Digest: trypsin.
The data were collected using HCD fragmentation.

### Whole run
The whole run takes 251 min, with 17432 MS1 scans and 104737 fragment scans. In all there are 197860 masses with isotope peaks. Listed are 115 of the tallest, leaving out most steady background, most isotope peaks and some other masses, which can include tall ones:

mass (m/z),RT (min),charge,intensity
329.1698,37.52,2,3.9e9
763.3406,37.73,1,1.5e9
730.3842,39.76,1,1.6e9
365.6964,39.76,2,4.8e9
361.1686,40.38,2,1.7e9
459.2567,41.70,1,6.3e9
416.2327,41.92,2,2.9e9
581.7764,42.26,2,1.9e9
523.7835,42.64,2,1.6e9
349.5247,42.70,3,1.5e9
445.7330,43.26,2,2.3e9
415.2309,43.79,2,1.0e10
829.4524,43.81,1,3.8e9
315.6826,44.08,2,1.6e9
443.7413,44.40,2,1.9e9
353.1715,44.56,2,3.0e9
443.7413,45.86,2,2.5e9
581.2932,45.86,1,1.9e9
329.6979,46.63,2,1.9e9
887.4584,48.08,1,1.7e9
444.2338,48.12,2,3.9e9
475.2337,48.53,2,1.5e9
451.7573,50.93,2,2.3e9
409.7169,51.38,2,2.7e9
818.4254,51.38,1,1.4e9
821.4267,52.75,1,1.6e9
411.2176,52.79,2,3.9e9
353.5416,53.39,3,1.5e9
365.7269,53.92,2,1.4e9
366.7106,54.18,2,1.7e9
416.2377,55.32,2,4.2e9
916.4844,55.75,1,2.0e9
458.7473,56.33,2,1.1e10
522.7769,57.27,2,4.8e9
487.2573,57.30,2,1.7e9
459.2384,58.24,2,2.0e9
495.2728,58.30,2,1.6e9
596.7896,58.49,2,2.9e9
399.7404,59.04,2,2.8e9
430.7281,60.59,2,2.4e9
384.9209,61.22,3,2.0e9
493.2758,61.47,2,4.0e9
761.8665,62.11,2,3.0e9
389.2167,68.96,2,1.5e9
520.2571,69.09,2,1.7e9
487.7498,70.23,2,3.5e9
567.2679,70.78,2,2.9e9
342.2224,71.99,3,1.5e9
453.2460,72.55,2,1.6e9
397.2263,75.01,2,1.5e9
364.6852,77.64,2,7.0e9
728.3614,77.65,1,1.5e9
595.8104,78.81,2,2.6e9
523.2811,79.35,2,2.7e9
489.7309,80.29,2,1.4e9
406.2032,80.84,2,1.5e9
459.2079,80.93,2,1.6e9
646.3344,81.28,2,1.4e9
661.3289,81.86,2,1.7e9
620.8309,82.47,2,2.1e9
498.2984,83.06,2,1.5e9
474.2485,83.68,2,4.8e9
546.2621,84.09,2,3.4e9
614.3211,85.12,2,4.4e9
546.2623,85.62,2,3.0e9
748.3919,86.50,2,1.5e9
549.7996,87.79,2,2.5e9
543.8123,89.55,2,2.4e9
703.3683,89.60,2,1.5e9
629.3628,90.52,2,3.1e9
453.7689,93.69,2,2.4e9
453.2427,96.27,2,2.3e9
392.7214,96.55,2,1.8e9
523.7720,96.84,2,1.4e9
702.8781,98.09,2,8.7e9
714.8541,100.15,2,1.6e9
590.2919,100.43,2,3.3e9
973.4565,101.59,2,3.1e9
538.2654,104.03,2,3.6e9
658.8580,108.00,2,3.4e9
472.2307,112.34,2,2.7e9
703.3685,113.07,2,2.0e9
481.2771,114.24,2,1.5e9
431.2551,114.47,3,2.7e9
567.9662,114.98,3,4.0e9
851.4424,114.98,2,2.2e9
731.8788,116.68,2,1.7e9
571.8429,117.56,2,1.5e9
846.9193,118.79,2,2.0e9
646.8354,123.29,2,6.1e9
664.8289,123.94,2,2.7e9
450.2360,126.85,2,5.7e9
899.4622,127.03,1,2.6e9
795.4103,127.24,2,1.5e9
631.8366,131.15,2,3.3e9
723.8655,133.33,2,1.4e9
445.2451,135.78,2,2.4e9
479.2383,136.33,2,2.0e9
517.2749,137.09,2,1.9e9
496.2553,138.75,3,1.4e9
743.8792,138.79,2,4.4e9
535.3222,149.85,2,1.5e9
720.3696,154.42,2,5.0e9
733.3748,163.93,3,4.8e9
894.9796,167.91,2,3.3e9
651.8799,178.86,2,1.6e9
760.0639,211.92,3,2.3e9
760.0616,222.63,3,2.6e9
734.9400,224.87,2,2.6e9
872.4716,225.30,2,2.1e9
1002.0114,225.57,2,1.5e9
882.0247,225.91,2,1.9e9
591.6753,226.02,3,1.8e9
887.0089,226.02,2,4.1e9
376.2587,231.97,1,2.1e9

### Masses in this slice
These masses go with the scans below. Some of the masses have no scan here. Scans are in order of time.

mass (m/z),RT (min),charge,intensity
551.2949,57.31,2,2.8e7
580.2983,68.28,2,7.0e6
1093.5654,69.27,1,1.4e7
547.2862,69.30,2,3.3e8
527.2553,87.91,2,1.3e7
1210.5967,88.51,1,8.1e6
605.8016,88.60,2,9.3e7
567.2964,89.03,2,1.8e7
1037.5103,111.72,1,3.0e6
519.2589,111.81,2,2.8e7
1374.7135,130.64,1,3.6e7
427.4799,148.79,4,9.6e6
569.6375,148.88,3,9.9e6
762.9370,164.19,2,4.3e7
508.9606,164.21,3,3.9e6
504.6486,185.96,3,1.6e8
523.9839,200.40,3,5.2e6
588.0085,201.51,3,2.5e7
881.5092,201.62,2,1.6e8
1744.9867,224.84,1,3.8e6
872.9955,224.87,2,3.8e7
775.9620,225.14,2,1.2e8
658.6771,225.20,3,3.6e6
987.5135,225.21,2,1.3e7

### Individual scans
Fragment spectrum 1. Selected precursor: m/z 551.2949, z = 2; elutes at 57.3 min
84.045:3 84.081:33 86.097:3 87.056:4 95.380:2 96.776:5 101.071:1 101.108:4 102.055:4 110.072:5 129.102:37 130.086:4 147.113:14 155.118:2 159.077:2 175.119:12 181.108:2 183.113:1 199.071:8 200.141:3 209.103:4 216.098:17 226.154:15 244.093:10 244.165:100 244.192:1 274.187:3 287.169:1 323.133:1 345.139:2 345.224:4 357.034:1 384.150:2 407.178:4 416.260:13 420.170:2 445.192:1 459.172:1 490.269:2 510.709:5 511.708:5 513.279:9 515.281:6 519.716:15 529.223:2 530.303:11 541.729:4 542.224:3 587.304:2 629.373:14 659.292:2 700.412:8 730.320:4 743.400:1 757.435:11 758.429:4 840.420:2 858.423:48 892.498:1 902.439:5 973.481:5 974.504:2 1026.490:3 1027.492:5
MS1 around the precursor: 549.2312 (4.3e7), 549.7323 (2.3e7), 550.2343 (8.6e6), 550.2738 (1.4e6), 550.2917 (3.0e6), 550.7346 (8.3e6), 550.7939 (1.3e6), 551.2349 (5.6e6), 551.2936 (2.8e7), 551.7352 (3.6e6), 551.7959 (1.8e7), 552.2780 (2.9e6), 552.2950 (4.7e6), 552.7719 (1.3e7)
Fragment assignments:
84.045: immonium E-H2O
84.081: immonium K-NH3
86.097: immonium L/I
101.108: a1
102.055: immonium E
129.102: y1-H2O
130.086: y1-NH3
147.113: y1
183.113: b2-NH3
200.141: b2
226.154: y2-H2O
244.165: y2
287.169: b3
445.192: SLDE internal
459.172: DEVD internal
515.281: b5
587.304: y5
743.400: b7
840.420: b8-H2O
858.423: b8
902.439: y8
973.481: y9
Peptide candidates: {"KASLDEVDPK": "99%"}

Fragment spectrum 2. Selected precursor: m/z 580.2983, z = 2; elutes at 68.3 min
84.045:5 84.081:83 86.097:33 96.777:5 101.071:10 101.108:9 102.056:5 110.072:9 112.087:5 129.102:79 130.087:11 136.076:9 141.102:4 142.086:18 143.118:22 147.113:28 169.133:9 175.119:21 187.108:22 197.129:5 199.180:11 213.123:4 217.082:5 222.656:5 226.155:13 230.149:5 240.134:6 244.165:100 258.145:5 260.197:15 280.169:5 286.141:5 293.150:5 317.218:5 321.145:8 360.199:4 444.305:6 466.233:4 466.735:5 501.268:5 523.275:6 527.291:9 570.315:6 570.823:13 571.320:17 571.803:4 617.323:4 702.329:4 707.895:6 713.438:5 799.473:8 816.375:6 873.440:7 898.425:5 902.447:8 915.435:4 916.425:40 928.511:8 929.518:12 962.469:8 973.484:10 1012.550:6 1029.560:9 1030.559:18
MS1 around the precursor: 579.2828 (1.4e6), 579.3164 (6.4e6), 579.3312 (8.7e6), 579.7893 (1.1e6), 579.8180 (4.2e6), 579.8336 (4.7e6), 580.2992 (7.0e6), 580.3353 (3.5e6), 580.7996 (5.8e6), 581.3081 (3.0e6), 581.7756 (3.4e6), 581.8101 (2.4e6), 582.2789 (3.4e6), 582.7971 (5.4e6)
Relative to scan 1, this peptide measures about 58.01 Da heavier. Shared peaks include that scan's y1, y2, y8 and y9. Moved by the same mass: scan 1's b2 to 258.145, b8 to 916.425.
Fragment assignments:
84.045: immonium E-H2O
84.081: immonium K-NH3
86.097: immonium L/I
101.108: immonium K
102.056: immonium E
129.102: y1-H2O
130.087: y1-NH3
147.113: y1
226.155: y2-H2O
230.149: a2
240.134: b2-H2O
244.165: y2
258.145: b2
702.329: b6
902.447: y8
916.425: b8
973.484: y9
Peptide candidates: {"K[+58.0055]ASLDEVDPK": "75%"}

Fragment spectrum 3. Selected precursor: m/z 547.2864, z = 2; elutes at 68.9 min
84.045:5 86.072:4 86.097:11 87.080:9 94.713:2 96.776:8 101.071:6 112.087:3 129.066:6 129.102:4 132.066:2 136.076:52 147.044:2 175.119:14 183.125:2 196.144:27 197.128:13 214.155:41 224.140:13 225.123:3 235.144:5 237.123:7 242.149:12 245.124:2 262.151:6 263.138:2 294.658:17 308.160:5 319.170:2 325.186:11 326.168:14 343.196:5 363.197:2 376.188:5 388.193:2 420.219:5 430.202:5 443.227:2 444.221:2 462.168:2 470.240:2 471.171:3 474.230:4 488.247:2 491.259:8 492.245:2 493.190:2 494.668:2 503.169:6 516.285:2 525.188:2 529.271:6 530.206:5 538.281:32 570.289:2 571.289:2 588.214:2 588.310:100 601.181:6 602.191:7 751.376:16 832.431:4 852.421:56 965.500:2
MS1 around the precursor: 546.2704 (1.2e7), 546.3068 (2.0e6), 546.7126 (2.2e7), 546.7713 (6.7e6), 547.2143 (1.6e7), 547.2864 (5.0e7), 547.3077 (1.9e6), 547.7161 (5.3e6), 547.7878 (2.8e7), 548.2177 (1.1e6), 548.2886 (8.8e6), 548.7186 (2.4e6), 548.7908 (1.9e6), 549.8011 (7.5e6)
Fragment assignments:
84.045: immonium Q-NH3
86.097: immonium L/I
101.071: a1
112.087: immonium R-NH3
136.076: immonium Y
175.119: y1
214.155: a2
224.140: b2-H2O
225.123: b2-NH3
237.123: y5-H2O++
242.149: b2
294.658: y6++
325.186: b3-H2O
326.168: b3-NH3
343.196: b3
376.188: y7++
420.219: y4
474.230: y5-NH3
488.247: b4-H2O
491.259: y5
538.281: prec-H2O++
588.310: y6
751.376: y7
852.421: y8
965.500: y9
Peptide candidates: {"QITYPASTGR": "99%"}

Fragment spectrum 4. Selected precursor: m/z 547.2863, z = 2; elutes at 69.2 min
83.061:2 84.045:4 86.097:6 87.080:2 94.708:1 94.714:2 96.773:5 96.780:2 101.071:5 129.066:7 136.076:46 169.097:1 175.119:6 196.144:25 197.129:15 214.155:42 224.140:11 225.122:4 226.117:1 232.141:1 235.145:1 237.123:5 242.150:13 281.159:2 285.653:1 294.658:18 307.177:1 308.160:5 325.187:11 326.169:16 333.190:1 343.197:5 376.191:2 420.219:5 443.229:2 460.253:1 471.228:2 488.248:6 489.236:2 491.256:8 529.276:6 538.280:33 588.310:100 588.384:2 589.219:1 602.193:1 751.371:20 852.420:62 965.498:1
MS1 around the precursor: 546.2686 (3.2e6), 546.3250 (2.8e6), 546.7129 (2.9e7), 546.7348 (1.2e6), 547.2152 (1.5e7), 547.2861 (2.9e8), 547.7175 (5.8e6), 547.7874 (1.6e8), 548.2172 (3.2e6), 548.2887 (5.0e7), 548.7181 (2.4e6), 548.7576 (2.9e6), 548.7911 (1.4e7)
The same precursor as scan 3 and at about the same time. Recurring here: that scan's y4, y5, y6, y6++, y7, y7++, y8 and y9.
Fragment assignments:
84.045: immonium Q-NH3
86.097: immonium L/I
101.071: a1
136.076: immonium Y
169.097: PA internal
175.119: y1
214.155: a2
224.140: b2-H2O
225.122: b2-NH3
232.141: y2
237.123: y5-H2O++
242.150: b2
285.653: y6-H2O++
294.658: y6++
325.187: b3-H2O
326.169: b3-NH3
333.190: y3
343.197: b3
376.191: y7++
420.219: y4
488.248: b4-H2O
489.236: b4-NH3
491.256: y5
538.280: prec-H2O++
588.310: y6
751.371: y7
852.420: y8
965.498: y9
Peptide candidates: {"QITYPASTGR": "99%"}

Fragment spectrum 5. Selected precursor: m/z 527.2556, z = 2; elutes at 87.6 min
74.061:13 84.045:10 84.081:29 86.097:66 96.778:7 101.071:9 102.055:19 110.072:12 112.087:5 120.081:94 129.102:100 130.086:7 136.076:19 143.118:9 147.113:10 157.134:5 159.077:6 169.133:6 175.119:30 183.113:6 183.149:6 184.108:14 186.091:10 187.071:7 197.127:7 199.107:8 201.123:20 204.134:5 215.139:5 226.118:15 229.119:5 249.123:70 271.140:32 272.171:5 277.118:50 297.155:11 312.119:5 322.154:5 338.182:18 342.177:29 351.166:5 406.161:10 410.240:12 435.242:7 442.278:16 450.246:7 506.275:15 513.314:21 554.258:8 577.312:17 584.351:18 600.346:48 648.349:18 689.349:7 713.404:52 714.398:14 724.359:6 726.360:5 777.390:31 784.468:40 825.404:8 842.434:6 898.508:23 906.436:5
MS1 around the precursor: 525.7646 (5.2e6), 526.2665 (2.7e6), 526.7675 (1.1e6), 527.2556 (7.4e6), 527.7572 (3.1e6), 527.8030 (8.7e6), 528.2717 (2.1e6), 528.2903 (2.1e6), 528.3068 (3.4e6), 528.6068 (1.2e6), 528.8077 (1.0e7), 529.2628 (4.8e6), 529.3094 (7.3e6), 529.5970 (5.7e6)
Fragment assignments:
84.045: immonium E-H2O
86.097: immonium L/I
102.055: immonium E
112.087: immonium R-NH3
120.081: immonium F
175.119: y1
249.123: a2
277.118: b2
322.154: y2
406.161: b3
435.242: y3
442.278: y4-CH4SO
506.275: y4
513.314: y5-CH4SO
577.312: y5
584.351: y6-CH4SO
648.349: y6
713.404: y7-CH4SO
714.398: y7-CH4SO iso1
777.390: y7
842.434: y8-CH4SO
906.436: y8
Peptide candidates: {"FEEAAALM[+15.9949]R": "95%"}

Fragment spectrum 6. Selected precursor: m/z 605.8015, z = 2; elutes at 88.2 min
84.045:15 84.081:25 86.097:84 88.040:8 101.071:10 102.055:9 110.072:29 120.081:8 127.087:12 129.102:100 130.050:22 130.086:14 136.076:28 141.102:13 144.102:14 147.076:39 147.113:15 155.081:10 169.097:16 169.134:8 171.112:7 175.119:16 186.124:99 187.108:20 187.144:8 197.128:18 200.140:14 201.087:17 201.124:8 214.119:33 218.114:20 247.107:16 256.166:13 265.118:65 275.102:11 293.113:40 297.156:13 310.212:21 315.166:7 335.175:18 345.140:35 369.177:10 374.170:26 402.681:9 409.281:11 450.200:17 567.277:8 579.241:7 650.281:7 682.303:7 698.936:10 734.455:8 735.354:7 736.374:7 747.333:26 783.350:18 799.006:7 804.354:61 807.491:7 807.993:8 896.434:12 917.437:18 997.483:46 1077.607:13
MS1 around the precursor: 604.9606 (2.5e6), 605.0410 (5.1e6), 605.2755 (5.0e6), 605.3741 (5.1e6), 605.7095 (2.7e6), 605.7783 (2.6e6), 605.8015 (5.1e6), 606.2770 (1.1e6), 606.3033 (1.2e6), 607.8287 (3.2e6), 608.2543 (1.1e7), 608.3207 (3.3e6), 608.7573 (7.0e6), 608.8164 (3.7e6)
Fragment assignments:
84.045: immonium E-H2O
84.081: immonium K-NH3
86.097: immonium L/I
88.040: immonium D
102.055: immonium E
129.102: y1-H2O
130.086: y1-NH3
136.076: immonium Y
147.113: y1
186.124: a2
200.140: y2-H2O
201.124: y2-NH3
214.119: b2
297.156: b3-H2O
315.166: b3
567.277: y5
682.303: y6
783.350: y7
896.434: y8
997.483: y9
Peptide candidates: {"NVTLTDEGYAK": "99%"}

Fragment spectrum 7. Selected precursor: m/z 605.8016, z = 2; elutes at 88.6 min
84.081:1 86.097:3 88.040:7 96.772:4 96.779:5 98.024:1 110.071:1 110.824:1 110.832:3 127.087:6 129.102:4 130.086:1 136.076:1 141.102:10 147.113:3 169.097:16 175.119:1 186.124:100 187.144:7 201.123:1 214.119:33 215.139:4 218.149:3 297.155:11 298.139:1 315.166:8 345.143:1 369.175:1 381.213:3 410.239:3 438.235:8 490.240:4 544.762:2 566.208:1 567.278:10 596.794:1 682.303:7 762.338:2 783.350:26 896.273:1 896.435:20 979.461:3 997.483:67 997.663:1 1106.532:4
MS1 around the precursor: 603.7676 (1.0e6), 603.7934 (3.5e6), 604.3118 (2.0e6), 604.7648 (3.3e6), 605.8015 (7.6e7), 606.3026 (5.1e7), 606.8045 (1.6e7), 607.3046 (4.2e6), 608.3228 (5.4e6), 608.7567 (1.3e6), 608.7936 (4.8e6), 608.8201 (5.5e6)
Same precursor as scan 6 and at about the same time. The peaks in common include scan 6's b2, b3, y1, y5, y6, y7, y8 and y9.
Fragment assignments:
84.081: immonium K-NH3
86.097: immonium L/I
88.040: immonium D
129.102: y1-H2O
130.086: y1-NH3
136.076: immonium Y
147.113: y1
186.124: a2
187.144: TL-CO internal
201.123: y2-NH3
214.119: b2
215.139: TL internal
218.149: y2
297.155: b3-H2O
298.139: b3-NH3
315.166: b3
381.213: y3
410.239: b4-H2O
438.235: y4
490.240: y9-H2O++
567.278: y5
596.794: prec-H2O++
682.303: y6
783.350: y7
896.435: y8
997.483: y9
Peptide candidates: {"NVTLTDEGYAK": "99%"}

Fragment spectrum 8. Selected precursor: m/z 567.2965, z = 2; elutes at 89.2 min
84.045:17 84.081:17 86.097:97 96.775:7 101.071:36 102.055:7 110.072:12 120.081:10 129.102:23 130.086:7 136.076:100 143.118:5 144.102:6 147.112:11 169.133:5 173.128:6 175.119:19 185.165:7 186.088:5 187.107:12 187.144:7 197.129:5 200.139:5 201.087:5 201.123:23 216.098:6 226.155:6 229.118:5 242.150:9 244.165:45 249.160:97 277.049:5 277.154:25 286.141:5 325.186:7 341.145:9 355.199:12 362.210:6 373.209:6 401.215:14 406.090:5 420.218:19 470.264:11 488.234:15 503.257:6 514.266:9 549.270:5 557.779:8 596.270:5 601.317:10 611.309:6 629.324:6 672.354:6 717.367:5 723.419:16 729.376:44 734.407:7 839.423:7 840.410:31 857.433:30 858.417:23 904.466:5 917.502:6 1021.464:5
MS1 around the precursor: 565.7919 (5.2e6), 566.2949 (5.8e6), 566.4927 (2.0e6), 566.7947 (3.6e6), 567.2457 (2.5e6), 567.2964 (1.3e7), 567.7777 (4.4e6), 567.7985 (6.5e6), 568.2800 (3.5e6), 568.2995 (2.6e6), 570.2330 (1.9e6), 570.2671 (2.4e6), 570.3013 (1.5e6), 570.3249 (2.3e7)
Fragment assignments:
84.045: immonium E-H2O
84.081: immonium K-NH3
86.097: immonium L/I
101.071: immonium Q
102.055: immonium E
129.102: y1-H2O
130.086: y1-NH3
136.076: immonium Y
147.112: y1
186.088: QG internal
201.123: ID-CO internal
226.155: y2-H2O
229.118: ID internal
242.150: LQ internal
244.165: y2
249.160: a2
277.154: b2
355.199: y3-H2O
373.209: y3
420.218: y8-H2O++
488.234: y4
601.317: y5
629.324: b6-NH3
672.354: y6
729.376: y7
839.423: y8-H2O
840.410: y8-NH3
857.433: y8
Peptide candidates: {"YLQGAIDEPK": "99%"}

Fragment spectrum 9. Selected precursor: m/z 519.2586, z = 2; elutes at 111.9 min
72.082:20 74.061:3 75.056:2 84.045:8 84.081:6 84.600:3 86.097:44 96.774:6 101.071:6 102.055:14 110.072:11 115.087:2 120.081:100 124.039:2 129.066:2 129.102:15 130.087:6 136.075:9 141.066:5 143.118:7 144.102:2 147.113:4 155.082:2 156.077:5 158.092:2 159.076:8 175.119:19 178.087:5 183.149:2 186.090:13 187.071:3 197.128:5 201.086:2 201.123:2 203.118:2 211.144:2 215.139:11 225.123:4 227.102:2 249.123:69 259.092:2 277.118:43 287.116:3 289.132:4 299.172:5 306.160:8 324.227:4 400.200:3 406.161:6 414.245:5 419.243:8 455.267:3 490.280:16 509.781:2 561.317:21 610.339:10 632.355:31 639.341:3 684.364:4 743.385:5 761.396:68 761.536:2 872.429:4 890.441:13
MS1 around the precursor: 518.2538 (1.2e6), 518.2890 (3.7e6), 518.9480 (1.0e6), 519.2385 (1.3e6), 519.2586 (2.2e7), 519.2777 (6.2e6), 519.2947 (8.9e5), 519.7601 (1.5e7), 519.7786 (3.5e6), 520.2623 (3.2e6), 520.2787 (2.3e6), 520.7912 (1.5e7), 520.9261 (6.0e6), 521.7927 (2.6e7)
Compared with scan 5, the neutral mass is about 15.99 Da lighter. Shared peaks include that scan's b2, b3 and y1. Moved by the same mass: scan 5's y2 to 306.160, y3 to 419.243, y4 to 490.280, y5 to 561.317, y6 to 632.355.
Fragment assignments:
84.045: immonium E-H2O
86.097: immonium L/I
102.055: immonium E
120.081: immonium F
158.092: y1-NH3
175.119: y1
201.086: EA internal
249.123: a2
259.092: EE internal
277.118: b2
289.132: y2-NH3
306.160: y2
406.161: b3
419.243: y3
490.280: y4
561.317: y5
632.355: y6
743.385: y7-H2O
761.396: y7
872.429: y8-H2O
890.441: y8
Peptide candidates: {"FEEAAALMR": "99%"}

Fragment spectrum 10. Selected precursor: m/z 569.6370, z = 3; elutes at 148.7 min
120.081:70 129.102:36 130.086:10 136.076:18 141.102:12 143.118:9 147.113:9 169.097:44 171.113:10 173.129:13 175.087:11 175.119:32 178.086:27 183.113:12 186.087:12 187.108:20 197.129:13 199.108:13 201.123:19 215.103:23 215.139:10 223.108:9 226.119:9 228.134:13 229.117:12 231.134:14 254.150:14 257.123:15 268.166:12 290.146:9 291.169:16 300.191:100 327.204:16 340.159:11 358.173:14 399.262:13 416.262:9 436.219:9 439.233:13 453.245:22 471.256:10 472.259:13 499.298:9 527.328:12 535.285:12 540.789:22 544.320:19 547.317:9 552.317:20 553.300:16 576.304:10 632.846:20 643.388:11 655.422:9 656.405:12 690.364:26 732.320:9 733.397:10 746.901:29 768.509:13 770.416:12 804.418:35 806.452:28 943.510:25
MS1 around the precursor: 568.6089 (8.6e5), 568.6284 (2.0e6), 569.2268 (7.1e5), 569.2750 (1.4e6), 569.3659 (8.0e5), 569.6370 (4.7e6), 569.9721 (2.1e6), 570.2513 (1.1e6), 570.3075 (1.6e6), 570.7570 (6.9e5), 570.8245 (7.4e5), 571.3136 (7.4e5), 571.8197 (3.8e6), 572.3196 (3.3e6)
Fragment assignments:
136.076: immonium Y
175.119: y1
187.108: a2
215.103: b2
300.191: a3
416.262: y4
472.259: y8++
540.789: y9++
544.320: y5
576.304: y10++
632.846: y11++
643.388: y6
690.364: y12++
746.901: y13++
804.418: y14++
806.452: y7
943.510: y8
Peptide candidates: {"VDLDLAHHYVQALGR": "99%"}

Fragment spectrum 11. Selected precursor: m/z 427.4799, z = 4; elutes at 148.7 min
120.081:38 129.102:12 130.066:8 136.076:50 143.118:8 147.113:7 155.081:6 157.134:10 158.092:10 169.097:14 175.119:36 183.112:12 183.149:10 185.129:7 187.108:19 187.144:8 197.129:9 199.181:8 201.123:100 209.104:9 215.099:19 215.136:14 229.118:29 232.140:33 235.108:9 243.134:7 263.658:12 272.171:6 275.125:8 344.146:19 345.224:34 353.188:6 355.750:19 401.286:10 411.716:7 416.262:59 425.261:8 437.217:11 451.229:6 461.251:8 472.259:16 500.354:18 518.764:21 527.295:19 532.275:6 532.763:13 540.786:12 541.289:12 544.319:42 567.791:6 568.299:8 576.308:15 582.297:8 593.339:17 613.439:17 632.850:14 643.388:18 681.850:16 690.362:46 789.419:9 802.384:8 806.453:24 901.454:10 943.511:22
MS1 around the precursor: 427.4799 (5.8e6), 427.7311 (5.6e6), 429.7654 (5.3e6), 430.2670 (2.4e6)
The same neutral mass as scan 10, at another charge and at about the same time. Recurring here: scan 10's y6, y7, y8, y8++, y9++, y10++, y11++ and y12++.
Fragment assignments:
136.076: immonium Y
157.134: LA-CO internal
158.092: y1-NH3
175.119: y1
185.129: LA internal
187.108: a2
201.123: DL-CO internal
209.104: AH internal
229.118: DL internal
232.140: y2
275.125: HH internal
344.146: DLD internal
345.224: y3
416.262: y4
437.217: DLAH internal
451.229: b8++
472.259: y8++
527.295: y5-NH3
532.275: y9-NH3++
532.763: b9++
540.786: y9++
541.289: y9++ iso1
544.319: y5
567.791: y10-NH3++
568.299: y10-NH3++ iso1
576.308: y10++
582.297: b10++
632.850: y11++
643.388: y6
681.850: b12++
690.362: y12++
789.419: y7-NH3
806.453: y7
901.454: b8
943.511: y8
Peptide candidates: {"VDLDLAHHYVQALGR": "99%"}

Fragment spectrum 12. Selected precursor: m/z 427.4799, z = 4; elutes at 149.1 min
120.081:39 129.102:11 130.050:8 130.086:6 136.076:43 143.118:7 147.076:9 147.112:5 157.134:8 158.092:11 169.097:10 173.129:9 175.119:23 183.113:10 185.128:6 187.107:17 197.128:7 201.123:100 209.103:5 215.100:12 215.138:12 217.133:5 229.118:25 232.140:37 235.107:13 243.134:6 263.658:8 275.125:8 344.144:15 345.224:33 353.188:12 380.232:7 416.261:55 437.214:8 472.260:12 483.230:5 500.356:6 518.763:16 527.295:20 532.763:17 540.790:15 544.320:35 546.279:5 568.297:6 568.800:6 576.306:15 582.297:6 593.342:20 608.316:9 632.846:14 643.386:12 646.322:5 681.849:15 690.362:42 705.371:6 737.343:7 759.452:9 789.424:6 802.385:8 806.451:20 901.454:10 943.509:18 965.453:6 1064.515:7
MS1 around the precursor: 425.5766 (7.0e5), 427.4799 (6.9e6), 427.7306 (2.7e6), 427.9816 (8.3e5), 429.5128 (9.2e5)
The same precursor as scan 11 and at about the same time. The peaks in common include scan 11's y6, y7, y8, y8++, y9++, y10++, y11++ and y12++.
Fragment assignments:
136.076: immonium Y
157.134: LA-CO internal
158.092: y1-NH3
175.119: y1
185.128: LA internal
187.107: a2
201.123: DL-CO internal
209.103: AH internal
215.100: b2
229.118: DL internal
232.140: y2
275.125: HH internal
344.144: DLD internal
345.224: y3
416.261: y4
437.214: DLAH internal
472.260: y8++
527.295: y5-NH3
532.763: b9++
540.790: y9++
544.320: y5
576.306: y10++
582.297: b10++
632.846: y11++
643.386: y6
646.322: b11++
681.849: b12++
690.362: y12++
789.424: y7-NH3
806.451: y7
901.454: b8
943.509: y8
1064.515: b9
Peptide candidates: {"VDLDLAHHYVQALGR": "99%"}

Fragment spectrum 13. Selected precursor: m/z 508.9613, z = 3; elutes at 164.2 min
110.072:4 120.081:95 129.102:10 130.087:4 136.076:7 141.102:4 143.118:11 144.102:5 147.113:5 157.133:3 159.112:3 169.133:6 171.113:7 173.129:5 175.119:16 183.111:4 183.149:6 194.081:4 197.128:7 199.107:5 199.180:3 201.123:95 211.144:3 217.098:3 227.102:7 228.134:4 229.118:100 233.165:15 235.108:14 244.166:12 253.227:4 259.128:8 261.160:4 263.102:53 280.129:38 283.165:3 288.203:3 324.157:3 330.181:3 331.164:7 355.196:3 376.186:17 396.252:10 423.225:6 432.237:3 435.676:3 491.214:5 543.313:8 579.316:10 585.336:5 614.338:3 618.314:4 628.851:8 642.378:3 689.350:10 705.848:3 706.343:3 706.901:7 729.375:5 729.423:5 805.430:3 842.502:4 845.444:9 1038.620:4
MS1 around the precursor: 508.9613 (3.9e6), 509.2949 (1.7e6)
Fragment assignments:
120.081: immonium F
129.102: y1-H2O
130.087: y1-NH3
147.113: y1
233.165: a2
244.166: y2
261.160: b2
324.157: PEP internal
355.196: y3-H2O
423.225: PEPV internal
543.313: y5
642.378: y6
842.502: y8
1038.620: y10
Peptide candidates: {"FIPEPVISVAVEPK": "95%"}

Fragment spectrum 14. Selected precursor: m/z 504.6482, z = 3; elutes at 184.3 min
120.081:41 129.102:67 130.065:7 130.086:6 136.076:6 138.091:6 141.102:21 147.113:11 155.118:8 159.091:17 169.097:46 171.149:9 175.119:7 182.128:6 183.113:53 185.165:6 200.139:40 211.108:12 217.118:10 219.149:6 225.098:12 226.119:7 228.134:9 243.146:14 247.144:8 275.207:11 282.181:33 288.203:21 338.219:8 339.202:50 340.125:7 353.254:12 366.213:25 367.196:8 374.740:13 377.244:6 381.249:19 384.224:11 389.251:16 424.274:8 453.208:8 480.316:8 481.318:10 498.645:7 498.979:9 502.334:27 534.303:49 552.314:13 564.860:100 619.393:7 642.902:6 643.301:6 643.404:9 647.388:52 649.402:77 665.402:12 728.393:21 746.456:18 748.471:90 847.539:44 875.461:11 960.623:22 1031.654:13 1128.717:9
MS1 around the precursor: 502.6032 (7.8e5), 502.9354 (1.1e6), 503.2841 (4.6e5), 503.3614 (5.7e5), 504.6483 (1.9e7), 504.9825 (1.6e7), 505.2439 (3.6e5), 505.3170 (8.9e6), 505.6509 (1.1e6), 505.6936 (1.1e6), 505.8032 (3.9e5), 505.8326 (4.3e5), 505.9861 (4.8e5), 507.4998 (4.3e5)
Fragment assignments:
120.081: immonium F
129.102: y1-H2O
130.086: y1-NH3
141.102: PA-CO internal
147.113: y1
169.097: PA internal
200.139: a2
211.108: b2-NH3
219.149: VF-CO internal
228.134: b2
243.146: NK internal
247.144: VF internal
275.207: y2
282.181: PAL internal
366.213: b4-H2O
367.196: b4-NH3
374.740: y6++
381.249: VPAL internal
384.224: b4
389.251: y3
424.274: y7++
480.316: PALVV internal
498.645: prec-H2O+++
498.979: prec-H2O+++ iso1
502.334: y4
534.303: b6-H2O
552.314: b6
564.860: y10++
642.902: y12++
643.404: y12++ iso1
647.388: b7-H2O
649.402: y5
665.402: b7
746.456: b8-H2O
748.471: y6
847.539: y7
960.623: y8
1031.654: y9
1128.717: y10
Peptide candidates: {"QVGVPALVVFLNKK": "99%"}

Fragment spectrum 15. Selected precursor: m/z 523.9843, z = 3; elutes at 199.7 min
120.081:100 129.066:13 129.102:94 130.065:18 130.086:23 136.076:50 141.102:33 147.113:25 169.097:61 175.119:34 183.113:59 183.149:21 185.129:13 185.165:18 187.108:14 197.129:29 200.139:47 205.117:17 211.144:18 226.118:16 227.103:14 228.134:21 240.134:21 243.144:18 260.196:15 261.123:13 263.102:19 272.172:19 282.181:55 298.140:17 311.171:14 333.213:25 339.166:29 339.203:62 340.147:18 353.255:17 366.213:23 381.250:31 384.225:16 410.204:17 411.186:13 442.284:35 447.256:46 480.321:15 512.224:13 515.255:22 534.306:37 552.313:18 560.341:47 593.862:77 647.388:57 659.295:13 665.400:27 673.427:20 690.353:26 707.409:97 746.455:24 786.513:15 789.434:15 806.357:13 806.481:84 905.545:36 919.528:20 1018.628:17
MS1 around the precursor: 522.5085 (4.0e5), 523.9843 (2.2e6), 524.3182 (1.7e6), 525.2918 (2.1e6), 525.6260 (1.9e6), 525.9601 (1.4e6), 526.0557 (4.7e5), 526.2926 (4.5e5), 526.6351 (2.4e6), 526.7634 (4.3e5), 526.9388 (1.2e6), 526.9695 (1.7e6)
Relative to scan 14, this peptide measures about 58.01 Da heavier. The peaks in common include that scan's b2, b4, b6, b7 and y1. Moved by the same mass: scan 14's y2 to 333.213, y3 to 447.256, y4 to 560.341, y5 to 707.409, y6 to 806.481.
Fragment assignments:
120.081: immonium F
129.102: y1-H2O
130.086: y1-NH3
141.102: PA-CO internal
147.113: y1
169.097: PA internal
185.129: AL internal
197.129: VP internal
200.139: a2
228.134: b2
282.181: PAL internal
333.213: y2
366.213: b4-H2O
381.250: VPAL internal
384.225: b4
447.256: y3
480.321: PALVV internal
534.306: b6-H2O
552.313: b6
560.341: y4
593.862: y10++
647.388: b7-H2O
665.400: b7
707.409: y5
746.455: b8-H2O
806.481: y6
905.545: y7
1018.628: y8
Peptide candidates: {"QVGVPALVVFLNK[+58.0055]K": "75%"}

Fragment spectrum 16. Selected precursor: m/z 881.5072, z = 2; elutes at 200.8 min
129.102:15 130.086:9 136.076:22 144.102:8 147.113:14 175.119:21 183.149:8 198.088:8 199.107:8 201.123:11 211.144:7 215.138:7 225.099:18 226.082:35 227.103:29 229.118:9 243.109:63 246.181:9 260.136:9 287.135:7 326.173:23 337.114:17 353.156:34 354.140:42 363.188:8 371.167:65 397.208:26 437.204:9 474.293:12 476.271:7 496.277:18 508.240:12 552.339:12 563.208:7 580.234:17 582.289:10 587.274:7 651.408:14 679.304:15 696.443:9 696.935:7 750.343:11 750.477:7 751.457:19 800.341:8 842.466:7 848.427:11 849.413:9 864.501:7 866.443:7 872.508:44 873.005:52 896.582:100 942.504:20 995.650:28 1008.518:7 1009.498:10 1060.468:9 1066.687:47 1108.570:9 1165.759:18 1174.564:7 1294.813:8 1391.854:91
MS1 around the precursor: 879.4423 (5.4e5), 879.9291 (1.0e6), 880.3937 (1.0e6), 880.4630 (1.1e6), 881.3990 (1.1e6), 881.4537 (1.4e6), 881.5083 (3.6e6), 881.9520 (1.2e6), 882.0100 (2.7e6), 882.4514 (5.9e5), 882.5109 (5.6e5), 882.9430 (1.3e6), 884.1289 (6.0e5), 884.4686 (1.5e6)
Fragment assignments:
129.102: y1-H2O
130.086: y1-NH3
147.113: y1
183.149: PL-CO internal
199.107: PE-CO internal
201.123: EV-CO internal
211.144: PL internal
225.099: b2-H2O
226.082: b2-NH3
227.103: PE internal
229.118: EV internal
243.109: b2
246.181: y2
326.173: PEV internal
353.156: b3-H2O
354.140: b3-NH3
371.167: b3
397.208: PEVA internal
474.293: y4
496.277: PEVAV internal
552.339: PLLVE internal
580.234: b5-NH3
651.408: PLLVEV internal
679.304: b6-NH3
750.343: b7-NH3
751.457: y14-H2O++
848.427: b8-H2O
849.413: b8-NH3
866.443: b8
872.508: prec-H2O++
873.005: prec-H2O++ iso1
896.582: y8
995.650: y9
1066.687: y10
1165.759: y11
1391.854: y13
Peptide candidates: {"QNQPEVAVPLLVEVVK": "99%"}

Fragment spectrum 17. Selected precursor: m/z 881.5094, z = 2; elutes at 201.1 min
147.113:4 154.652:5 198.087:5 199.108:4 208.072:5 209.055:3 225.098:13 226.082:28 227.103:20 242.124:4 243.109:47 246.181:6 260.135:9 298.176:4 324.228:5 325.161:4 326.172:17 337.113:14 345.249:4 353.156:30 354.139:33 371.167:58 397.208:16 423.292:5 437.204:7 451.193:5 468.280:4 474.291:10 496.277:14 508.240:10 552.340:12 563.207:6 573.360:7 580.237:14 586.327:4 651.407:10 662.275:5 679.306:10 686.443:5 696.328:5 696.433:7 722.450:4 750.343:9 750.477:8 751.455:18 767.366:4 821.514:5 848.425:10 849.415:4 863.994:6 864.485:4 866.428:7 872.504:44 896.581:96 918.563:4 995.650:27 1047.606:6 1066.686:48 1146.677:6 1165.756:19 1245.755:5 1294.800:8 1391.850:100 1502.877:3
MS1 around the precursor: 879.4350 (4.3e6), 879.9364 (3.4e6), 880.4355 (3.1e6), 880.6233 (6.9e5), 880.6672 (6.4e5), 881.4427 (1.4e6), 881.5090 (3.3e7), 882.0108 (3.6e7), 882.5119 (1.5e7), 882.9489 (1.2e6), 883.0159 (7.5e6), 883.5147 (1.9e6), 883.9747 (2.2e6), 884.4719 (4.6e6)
Same precursor as scan 16 and at about the same time. Recurring here: scan 16's y1, y2, y4, y8, y9, y10, y11 and y13.
Fragment assignments:
147.113: y1
199.108: PE-CO internal
225.098: b2-H2O
226.082: b2-NH3
227.103: PE internal
243.109: b2
246.181: y2
324.228: PLL internal
326.172: PEV internal
345.249: y3
353.156: b3-H2O
354.139: b3-NH3
371.167: b3
397.208: PEVA internal
423.292: VPLL internal
451.193: b4-NH3
474.291: y4
496.277: PEVAV internal
552.340: PLLVE internal
573.360: y5
580.237: b5-NH3
651.407: PLLVEV internal
679.306: b6-NH3
686.443: y6
696.328: b6
696.433: y13++
750.343: b7-NH3
751.455: y14-H2O++
767.366: b7
848.425: b8-H2O
849.415: b8-NH3
866.428: b8
872.504: prec-H2O++
896.581: y8
995.650: y9
1066.686: y10
1165.756: y11
1294.800: y12
1391.850: y13
1502.877: y14-NH3
Peptide candidates: {"QNQPEVAVPLLVEVVK": "99%"}

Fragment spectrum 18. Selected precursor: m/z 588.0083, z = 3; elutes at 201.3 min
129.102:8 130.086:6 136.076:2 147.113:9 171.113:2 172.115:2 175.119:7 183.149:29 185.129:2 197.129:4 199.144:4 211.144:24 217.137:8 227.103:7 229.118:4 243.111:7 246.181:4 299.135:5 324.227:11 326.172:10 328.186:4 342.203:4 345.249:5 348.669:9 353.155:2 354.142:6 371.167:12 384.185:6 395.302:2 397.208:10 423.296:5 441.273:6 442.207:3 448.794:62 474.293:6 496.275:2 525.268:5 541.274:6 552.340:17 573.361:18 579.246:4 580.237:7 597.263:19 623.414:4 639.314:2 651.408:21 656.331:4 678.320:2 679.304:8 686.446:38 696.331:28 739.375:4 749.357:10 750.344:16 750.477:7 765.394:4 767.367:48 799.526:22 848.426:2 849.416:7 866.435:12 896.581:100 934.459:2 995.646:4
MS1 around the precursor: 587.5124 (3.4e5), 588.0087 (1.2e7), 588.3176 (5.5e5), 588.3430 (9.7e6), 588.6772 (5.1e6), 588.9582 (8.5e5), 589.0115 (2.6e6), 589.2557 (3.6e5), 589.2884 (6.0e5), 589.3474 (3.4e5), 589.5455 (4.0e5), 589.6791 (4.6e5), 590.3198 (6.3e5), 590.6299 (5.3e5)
The same neutral mass as scan 17, in a different charge state and at about the same time. Recurring here: that scan's y1, y2, y3, y4, y5, y6, y8 and y9.
Fragment assignments:
129.102: y1-H2O
130.086: y1-NH3
147.113: y1
171.113: VA internal
183.149: PL-CO internal
197.129: VP internal
199.144: VV internal
211.144: PL internal
227.103: PE internal
229.118: EV internal
243.111: b2
246.181: y2
324.227: PLL internal
326.172: PEV internal
328.186: VEV internal
342.203: LVE internal
345.249: y3
353.155: b3-H2O
354.142: b3-NH3
371.167: b3
397.208: PEVA internal
423.296: VPLL internal
441.273: LVEV internal
448.794: y8++
474.293: y4
496.275: PEVAV internal
552.340: PLLVE internal
573.361: y5
579.246: b5-H2O
580.237: b5-NH3
597.263: b5
651.408: PLLVEV internal
678.320: b6-H2O
679.304: b6-NH3
686.446: y6
696.331: b6
739.375: a7
749.357: b7-H2O
750.344: b7-NH3
767.367: b7
799.526: y7
848.426: b8-H2O
849.416: b8-NH3
866.435: b8
896.581: y8
995.646: y9
Peptide candidates: {"QNQPEVAVPLLVEVVK": "99%"}

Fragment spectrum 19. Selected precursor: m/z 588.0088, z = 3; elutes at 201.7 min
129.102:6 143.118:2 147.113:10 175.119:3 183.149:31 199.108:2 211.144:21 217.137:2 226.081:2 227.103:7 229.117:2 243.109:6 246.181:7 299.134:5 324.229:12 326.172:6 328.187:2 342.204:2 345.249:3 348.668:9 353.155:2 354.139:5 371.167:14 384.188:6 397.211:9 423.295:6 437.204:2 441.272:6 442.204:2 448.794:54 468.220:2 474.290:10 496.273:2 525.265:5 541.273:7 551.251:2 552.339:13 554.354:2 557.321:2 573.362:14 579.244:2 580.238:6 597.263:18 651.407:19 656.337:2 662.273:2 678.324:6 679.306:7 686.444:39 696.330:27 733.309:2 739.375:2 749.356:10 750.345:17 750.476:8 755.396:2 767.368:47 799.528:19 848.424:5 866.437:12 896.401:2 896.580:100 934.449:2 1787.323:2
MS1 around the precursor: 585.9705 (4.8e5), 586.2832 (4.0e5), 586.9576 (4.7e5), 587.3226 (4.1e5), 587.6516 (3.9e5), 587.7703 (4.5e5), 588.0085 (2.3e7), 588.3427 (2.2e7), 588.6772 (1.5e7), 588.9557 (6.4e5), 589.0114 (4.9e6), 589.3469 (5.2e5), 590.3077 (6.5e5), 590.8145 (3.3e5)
Same neutral mass as scan 17, at another charge. Recurring here: scan 17's b8, y1, y2, y3, y4, y5, y6 and y8.
Fragment assignments:
129.102: y1-H2O
147.113: y1
183.149: PL-CO internal
199.108: PE-CO internal
211.144: PL internal
226.081: b2-NH3
227.103: PE internal
229.117: EV internal
243.109: b2
246.181: y2
324.229: PLL internal
326.172: PEV internal
328.187: VEV internal
342.204: LVE internal
345.249: y3
353.155: b3-H2O
354.139: b3-NH3
371.167: b3
397.211: PEVA internal
423.295: VPLL internal
441.272: LVEV internal
448.794: y8++
468.220: b4
474.290: y4
496.273: PEVAV internal
552.339: PLLVE internal
573.362: y5
580.238: b5-NH3
597.263: b5
651.407: PLLVEV internal
678.324: b6-H2O
679.306: b6-NH3
686.444: y6
696.330: b6
739.375: a7
749.356: b7-H2O
750.345: b7-NH3
767.368: b7
799.528: y7
848.424: b8-H2O
866.437: b8
896.580: y8
Peptide candidates: {"QNQPEVAVPLLVEVVK": "99%"}

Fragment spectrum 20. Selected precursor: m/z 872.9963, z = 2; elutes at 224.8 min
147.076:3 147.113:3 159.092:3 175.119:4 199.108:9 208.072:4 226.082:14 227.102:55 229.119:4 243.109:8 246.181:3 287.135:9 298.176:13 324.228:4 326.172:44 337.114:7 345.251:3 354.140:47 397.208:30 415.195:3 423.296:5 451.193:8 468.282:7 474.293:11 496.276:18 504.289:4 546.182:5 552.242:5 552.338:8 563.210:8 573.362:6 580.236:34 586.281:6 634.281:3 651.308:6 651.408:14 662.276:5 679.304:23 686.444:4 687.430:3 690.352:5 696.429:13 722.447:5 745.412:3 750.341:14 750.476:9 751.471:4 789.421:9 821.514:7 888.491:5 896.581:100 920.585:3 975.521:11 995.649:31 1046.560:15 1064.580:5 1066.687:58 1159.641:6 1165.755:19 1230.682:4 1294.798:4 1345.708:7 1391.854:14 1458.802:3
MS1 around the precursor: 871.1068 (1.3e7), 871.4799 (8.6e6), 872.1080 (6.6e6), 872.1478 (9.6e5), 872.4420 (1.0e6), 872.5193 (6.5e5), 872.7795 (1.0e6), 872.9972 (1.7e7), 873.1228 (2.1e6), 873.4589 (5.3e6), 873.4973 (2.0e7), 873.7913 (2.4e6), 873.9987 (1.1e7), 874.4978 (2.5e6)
Relative to scan 16, this peptide measures about 17.02 Da lighter. Recurring here: that scan's y1, y2, y4, y8, y9, y10, y11 and y13. Moved by the same mass: that scan's b2 to 226.082, b3 to 354.140.
Fragment assignments:
147.113: y1
199.108: PE-CO internal
208.072: b2-H2O
226.082: b2
227.102: PE internal
229.119: EV internal
243.109: NQ internal
246.181: y2
324.228: PLL internal
326.172: PEV internal
337.114: b3-NH3
345.251: y3
354.140: b3
397.208: PEVA internal
423.296: VPLL internal
451.193: b4
474.293: y4
496.276: PEVAV internal
552.242: a5
552.338: PLLVE internal
563.210: b5-NH3
573.362: y5
580.236: b5
651.308: a6
651.408: PLLVEV internal
662.276: b6-NH3
679.304: b6
686.444: y6
696.429: y13++
750.341: b7
896.581: y8
995.649: y9
1066.687: y10
1165.755: y11
1294.798: y12
1391.854: y13
Peptide candidates: {"[-17.0265]-QNQPEVAVPLLVEVVK": "99%"}

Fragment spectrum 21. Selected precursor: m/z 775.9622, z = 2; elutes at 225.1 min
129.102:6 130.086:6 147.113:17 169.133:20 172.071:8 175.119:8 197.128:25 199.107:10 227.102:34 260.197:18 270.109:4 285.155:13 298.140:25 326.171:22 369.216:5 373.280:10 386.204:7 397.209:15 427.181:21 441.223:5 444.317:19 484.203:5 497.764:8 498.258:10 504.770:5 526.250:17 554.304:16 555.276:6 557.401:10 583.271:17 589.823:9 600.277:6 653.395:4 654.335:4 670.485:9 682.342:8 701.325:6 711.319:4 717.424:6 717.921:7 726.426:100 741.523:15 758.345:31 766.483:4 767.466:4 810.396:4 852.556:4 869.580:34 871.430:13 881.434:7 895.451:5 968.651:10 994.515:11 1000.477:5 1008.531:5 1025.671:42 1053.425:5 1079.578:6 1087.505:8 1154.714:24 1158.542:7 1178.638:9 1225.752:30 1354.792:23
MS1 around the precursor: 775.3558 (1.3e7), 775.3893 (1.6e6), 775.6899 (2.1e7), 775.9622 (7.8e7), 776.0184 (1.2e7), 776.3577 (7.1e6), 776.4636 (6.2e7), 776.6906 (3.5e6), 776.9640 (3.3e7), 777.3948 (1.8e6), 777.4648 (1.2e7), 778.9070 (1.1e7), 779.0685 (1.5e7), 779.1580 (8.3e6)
Fragment assignments: nothing assigned
Peptide candidates: none found

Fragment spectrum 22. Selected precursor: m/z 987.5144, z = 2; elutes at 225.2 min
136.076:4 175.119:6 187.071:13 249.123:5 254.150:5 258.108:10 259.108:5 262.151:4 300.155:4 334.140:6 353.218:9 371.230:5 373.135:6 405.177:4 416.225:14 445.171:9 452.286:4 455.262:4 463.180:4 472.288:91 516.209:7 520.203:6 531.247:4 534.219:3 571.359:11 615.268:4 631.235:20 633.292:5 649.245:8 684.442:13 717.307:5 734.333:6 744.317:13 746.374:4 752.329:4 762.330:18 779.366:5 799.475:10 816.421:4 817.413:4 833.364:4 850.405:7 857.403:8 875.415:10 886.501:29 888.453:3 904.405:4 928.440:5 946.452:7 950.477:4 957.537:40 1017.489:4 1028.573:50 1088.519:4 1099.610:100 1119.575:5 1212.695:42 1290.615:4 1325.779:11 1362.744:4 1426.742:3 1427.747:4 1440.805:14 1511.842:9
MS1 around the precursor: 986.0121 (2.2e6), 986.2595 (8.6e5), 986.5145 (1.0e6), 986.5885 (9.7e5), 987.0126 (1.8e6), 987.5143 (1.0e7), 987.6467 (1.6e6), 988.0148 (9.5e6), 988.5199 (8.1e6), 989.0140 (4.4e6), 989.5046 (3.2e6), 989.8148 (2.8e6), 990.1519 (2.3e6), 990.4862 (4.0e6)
Fragment assignments:
175.119: y1
187.071: GE internal
249.123: a2
258.108: GEA internal
259.108: b2-H2O
262.151: y2
300.155: ADL internal
334.140: b3
373.135: GEAD internal
405.177: FGEA internal
445.171: b4-H2O
455.262: y4-NH3
463.180: b4
472.288: y4
516.209: b5-H2O
534.219: b5
571.359: y5
631.235: b6-H2O
649.245: b6
734.333: a7
744.317: b7-H2O
762.330: b7
799.475: y7
857.403: b8-H2O
875.415: b8
886.501: y8
928.440: b9-H2O
946.452: b9
957.537: y9
1017.489: b10
1028.573: y10
1088.519: b11
1099.610: y11
1212.695: y12
1325.779: y13
1440.805: y14
1511.842: y15
Peptide candidates: {"EFGEADLIAAASQ[+0.9840]VVPLSR": "95%"}

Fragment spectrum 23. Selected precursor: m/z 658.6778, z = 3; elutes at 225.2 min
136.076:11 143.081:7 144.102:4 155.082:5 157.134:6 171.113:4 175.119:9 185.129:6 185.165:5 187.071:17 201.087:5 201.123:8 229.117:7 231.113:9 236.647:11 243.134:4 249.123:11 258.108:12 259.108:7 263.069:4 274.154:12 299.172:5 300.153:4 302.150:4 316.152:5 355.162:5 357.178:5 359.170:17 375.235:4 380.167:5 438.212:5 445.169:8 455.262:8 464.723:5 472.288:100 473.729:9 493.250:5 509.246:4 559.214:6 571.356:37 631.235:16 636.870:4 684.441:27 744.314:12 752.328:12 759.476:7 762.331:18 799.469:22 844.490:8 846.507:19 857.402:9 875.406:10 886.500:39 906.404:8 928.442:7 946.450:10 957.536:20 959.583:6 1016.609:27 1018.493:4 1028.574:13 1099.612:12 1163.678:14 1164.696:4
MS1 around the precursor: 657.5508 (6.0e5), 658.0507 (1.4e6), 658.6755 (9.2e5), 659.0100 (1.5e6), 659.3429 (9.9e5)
The same neutral mass as scan 22, in a different charge state and at about the same time. The peaks in common include scan 22's y1, y4, y5, y7, y8, y9, y10 and y11.
Fragment assignments:
143.081: AA internal
157.134: IA-CO internal
175.119: y1
185.129: IA internal
187.071: GE internal
201.087: EA internal
201.123: LS internal
229.117: DL internal
236.647: y4++
249.123: a2
258.108: GEA internal
259.108: b2-H2O
300.153: ADL internal
316.152: SQ[+0.9840]V internal
375.235: y3
445.169: b4-H2O
455.262: y4-NH3
472.288: y4
571.356: y5
631.235: b6-H2O
744.314: b7-H2O
762.331: b7
799.469: y7
857.402: b8-H2O
875.406: b8
886.500: y8
928.442: b9-H2O
946.450: b9
957.536: y9
1028.574: y10
1099.612: y11
Peptide candidates: {"EFGEADLIAAASQ[+0.9840]VVPLSR": "98%"}

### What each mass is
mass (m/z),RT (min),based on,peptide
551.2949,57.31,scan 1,KASLDEVDPK
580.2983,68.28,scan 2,K[+58.0055]ASLDEVDPK (uncertain)
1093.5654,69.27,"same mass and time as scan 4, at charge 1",QITYPASTGR
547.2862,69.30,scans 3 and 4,QITYPASTGR
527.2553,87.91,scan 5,FEEAAALM[+15.9949]R
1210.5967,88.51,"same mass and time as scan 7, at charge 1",NVTLTDEGYAK
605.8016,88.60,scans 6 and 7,NVTLTDEGYAK
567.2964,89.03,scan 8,YLQGAIDEPK
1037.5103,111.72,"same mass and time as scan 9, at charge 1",FEEAAALMR
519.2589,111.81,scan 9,FEEAAALMR
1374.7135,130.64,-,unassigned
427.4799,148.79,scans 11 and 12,VDLDLAHHYVQALGR
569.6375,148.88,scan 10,VDLDLAHHYVQALGR
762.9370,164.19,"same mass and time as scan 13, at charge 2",FIPEPVISVAVEPK
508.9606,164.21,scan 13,FIPEPVISVAVEPK
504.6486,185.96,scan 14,QVGVPALVVFLNKK
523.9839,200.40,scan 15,QVGVPALVVFLNK[+58.0055]K (uncertain)
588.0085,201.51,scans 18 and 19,QNQPEVAVPLLVEVVK
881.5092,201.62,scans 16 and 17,QNQPEVAVPLLVEVVK
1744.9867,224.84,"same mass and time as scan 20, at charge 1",[-17.0265]-QNQPEVAVPLLVEVVK
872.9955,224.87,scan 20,[-17.0265]-QNQPEVAVPLLVEVVK
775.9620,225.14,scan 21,unassigned
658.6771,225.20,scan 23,EFGEADLIAAASQ[+0.9840]VVPLSR
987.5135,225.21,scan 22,EFGEADLIAAASQ[+0.9840]VVPLSR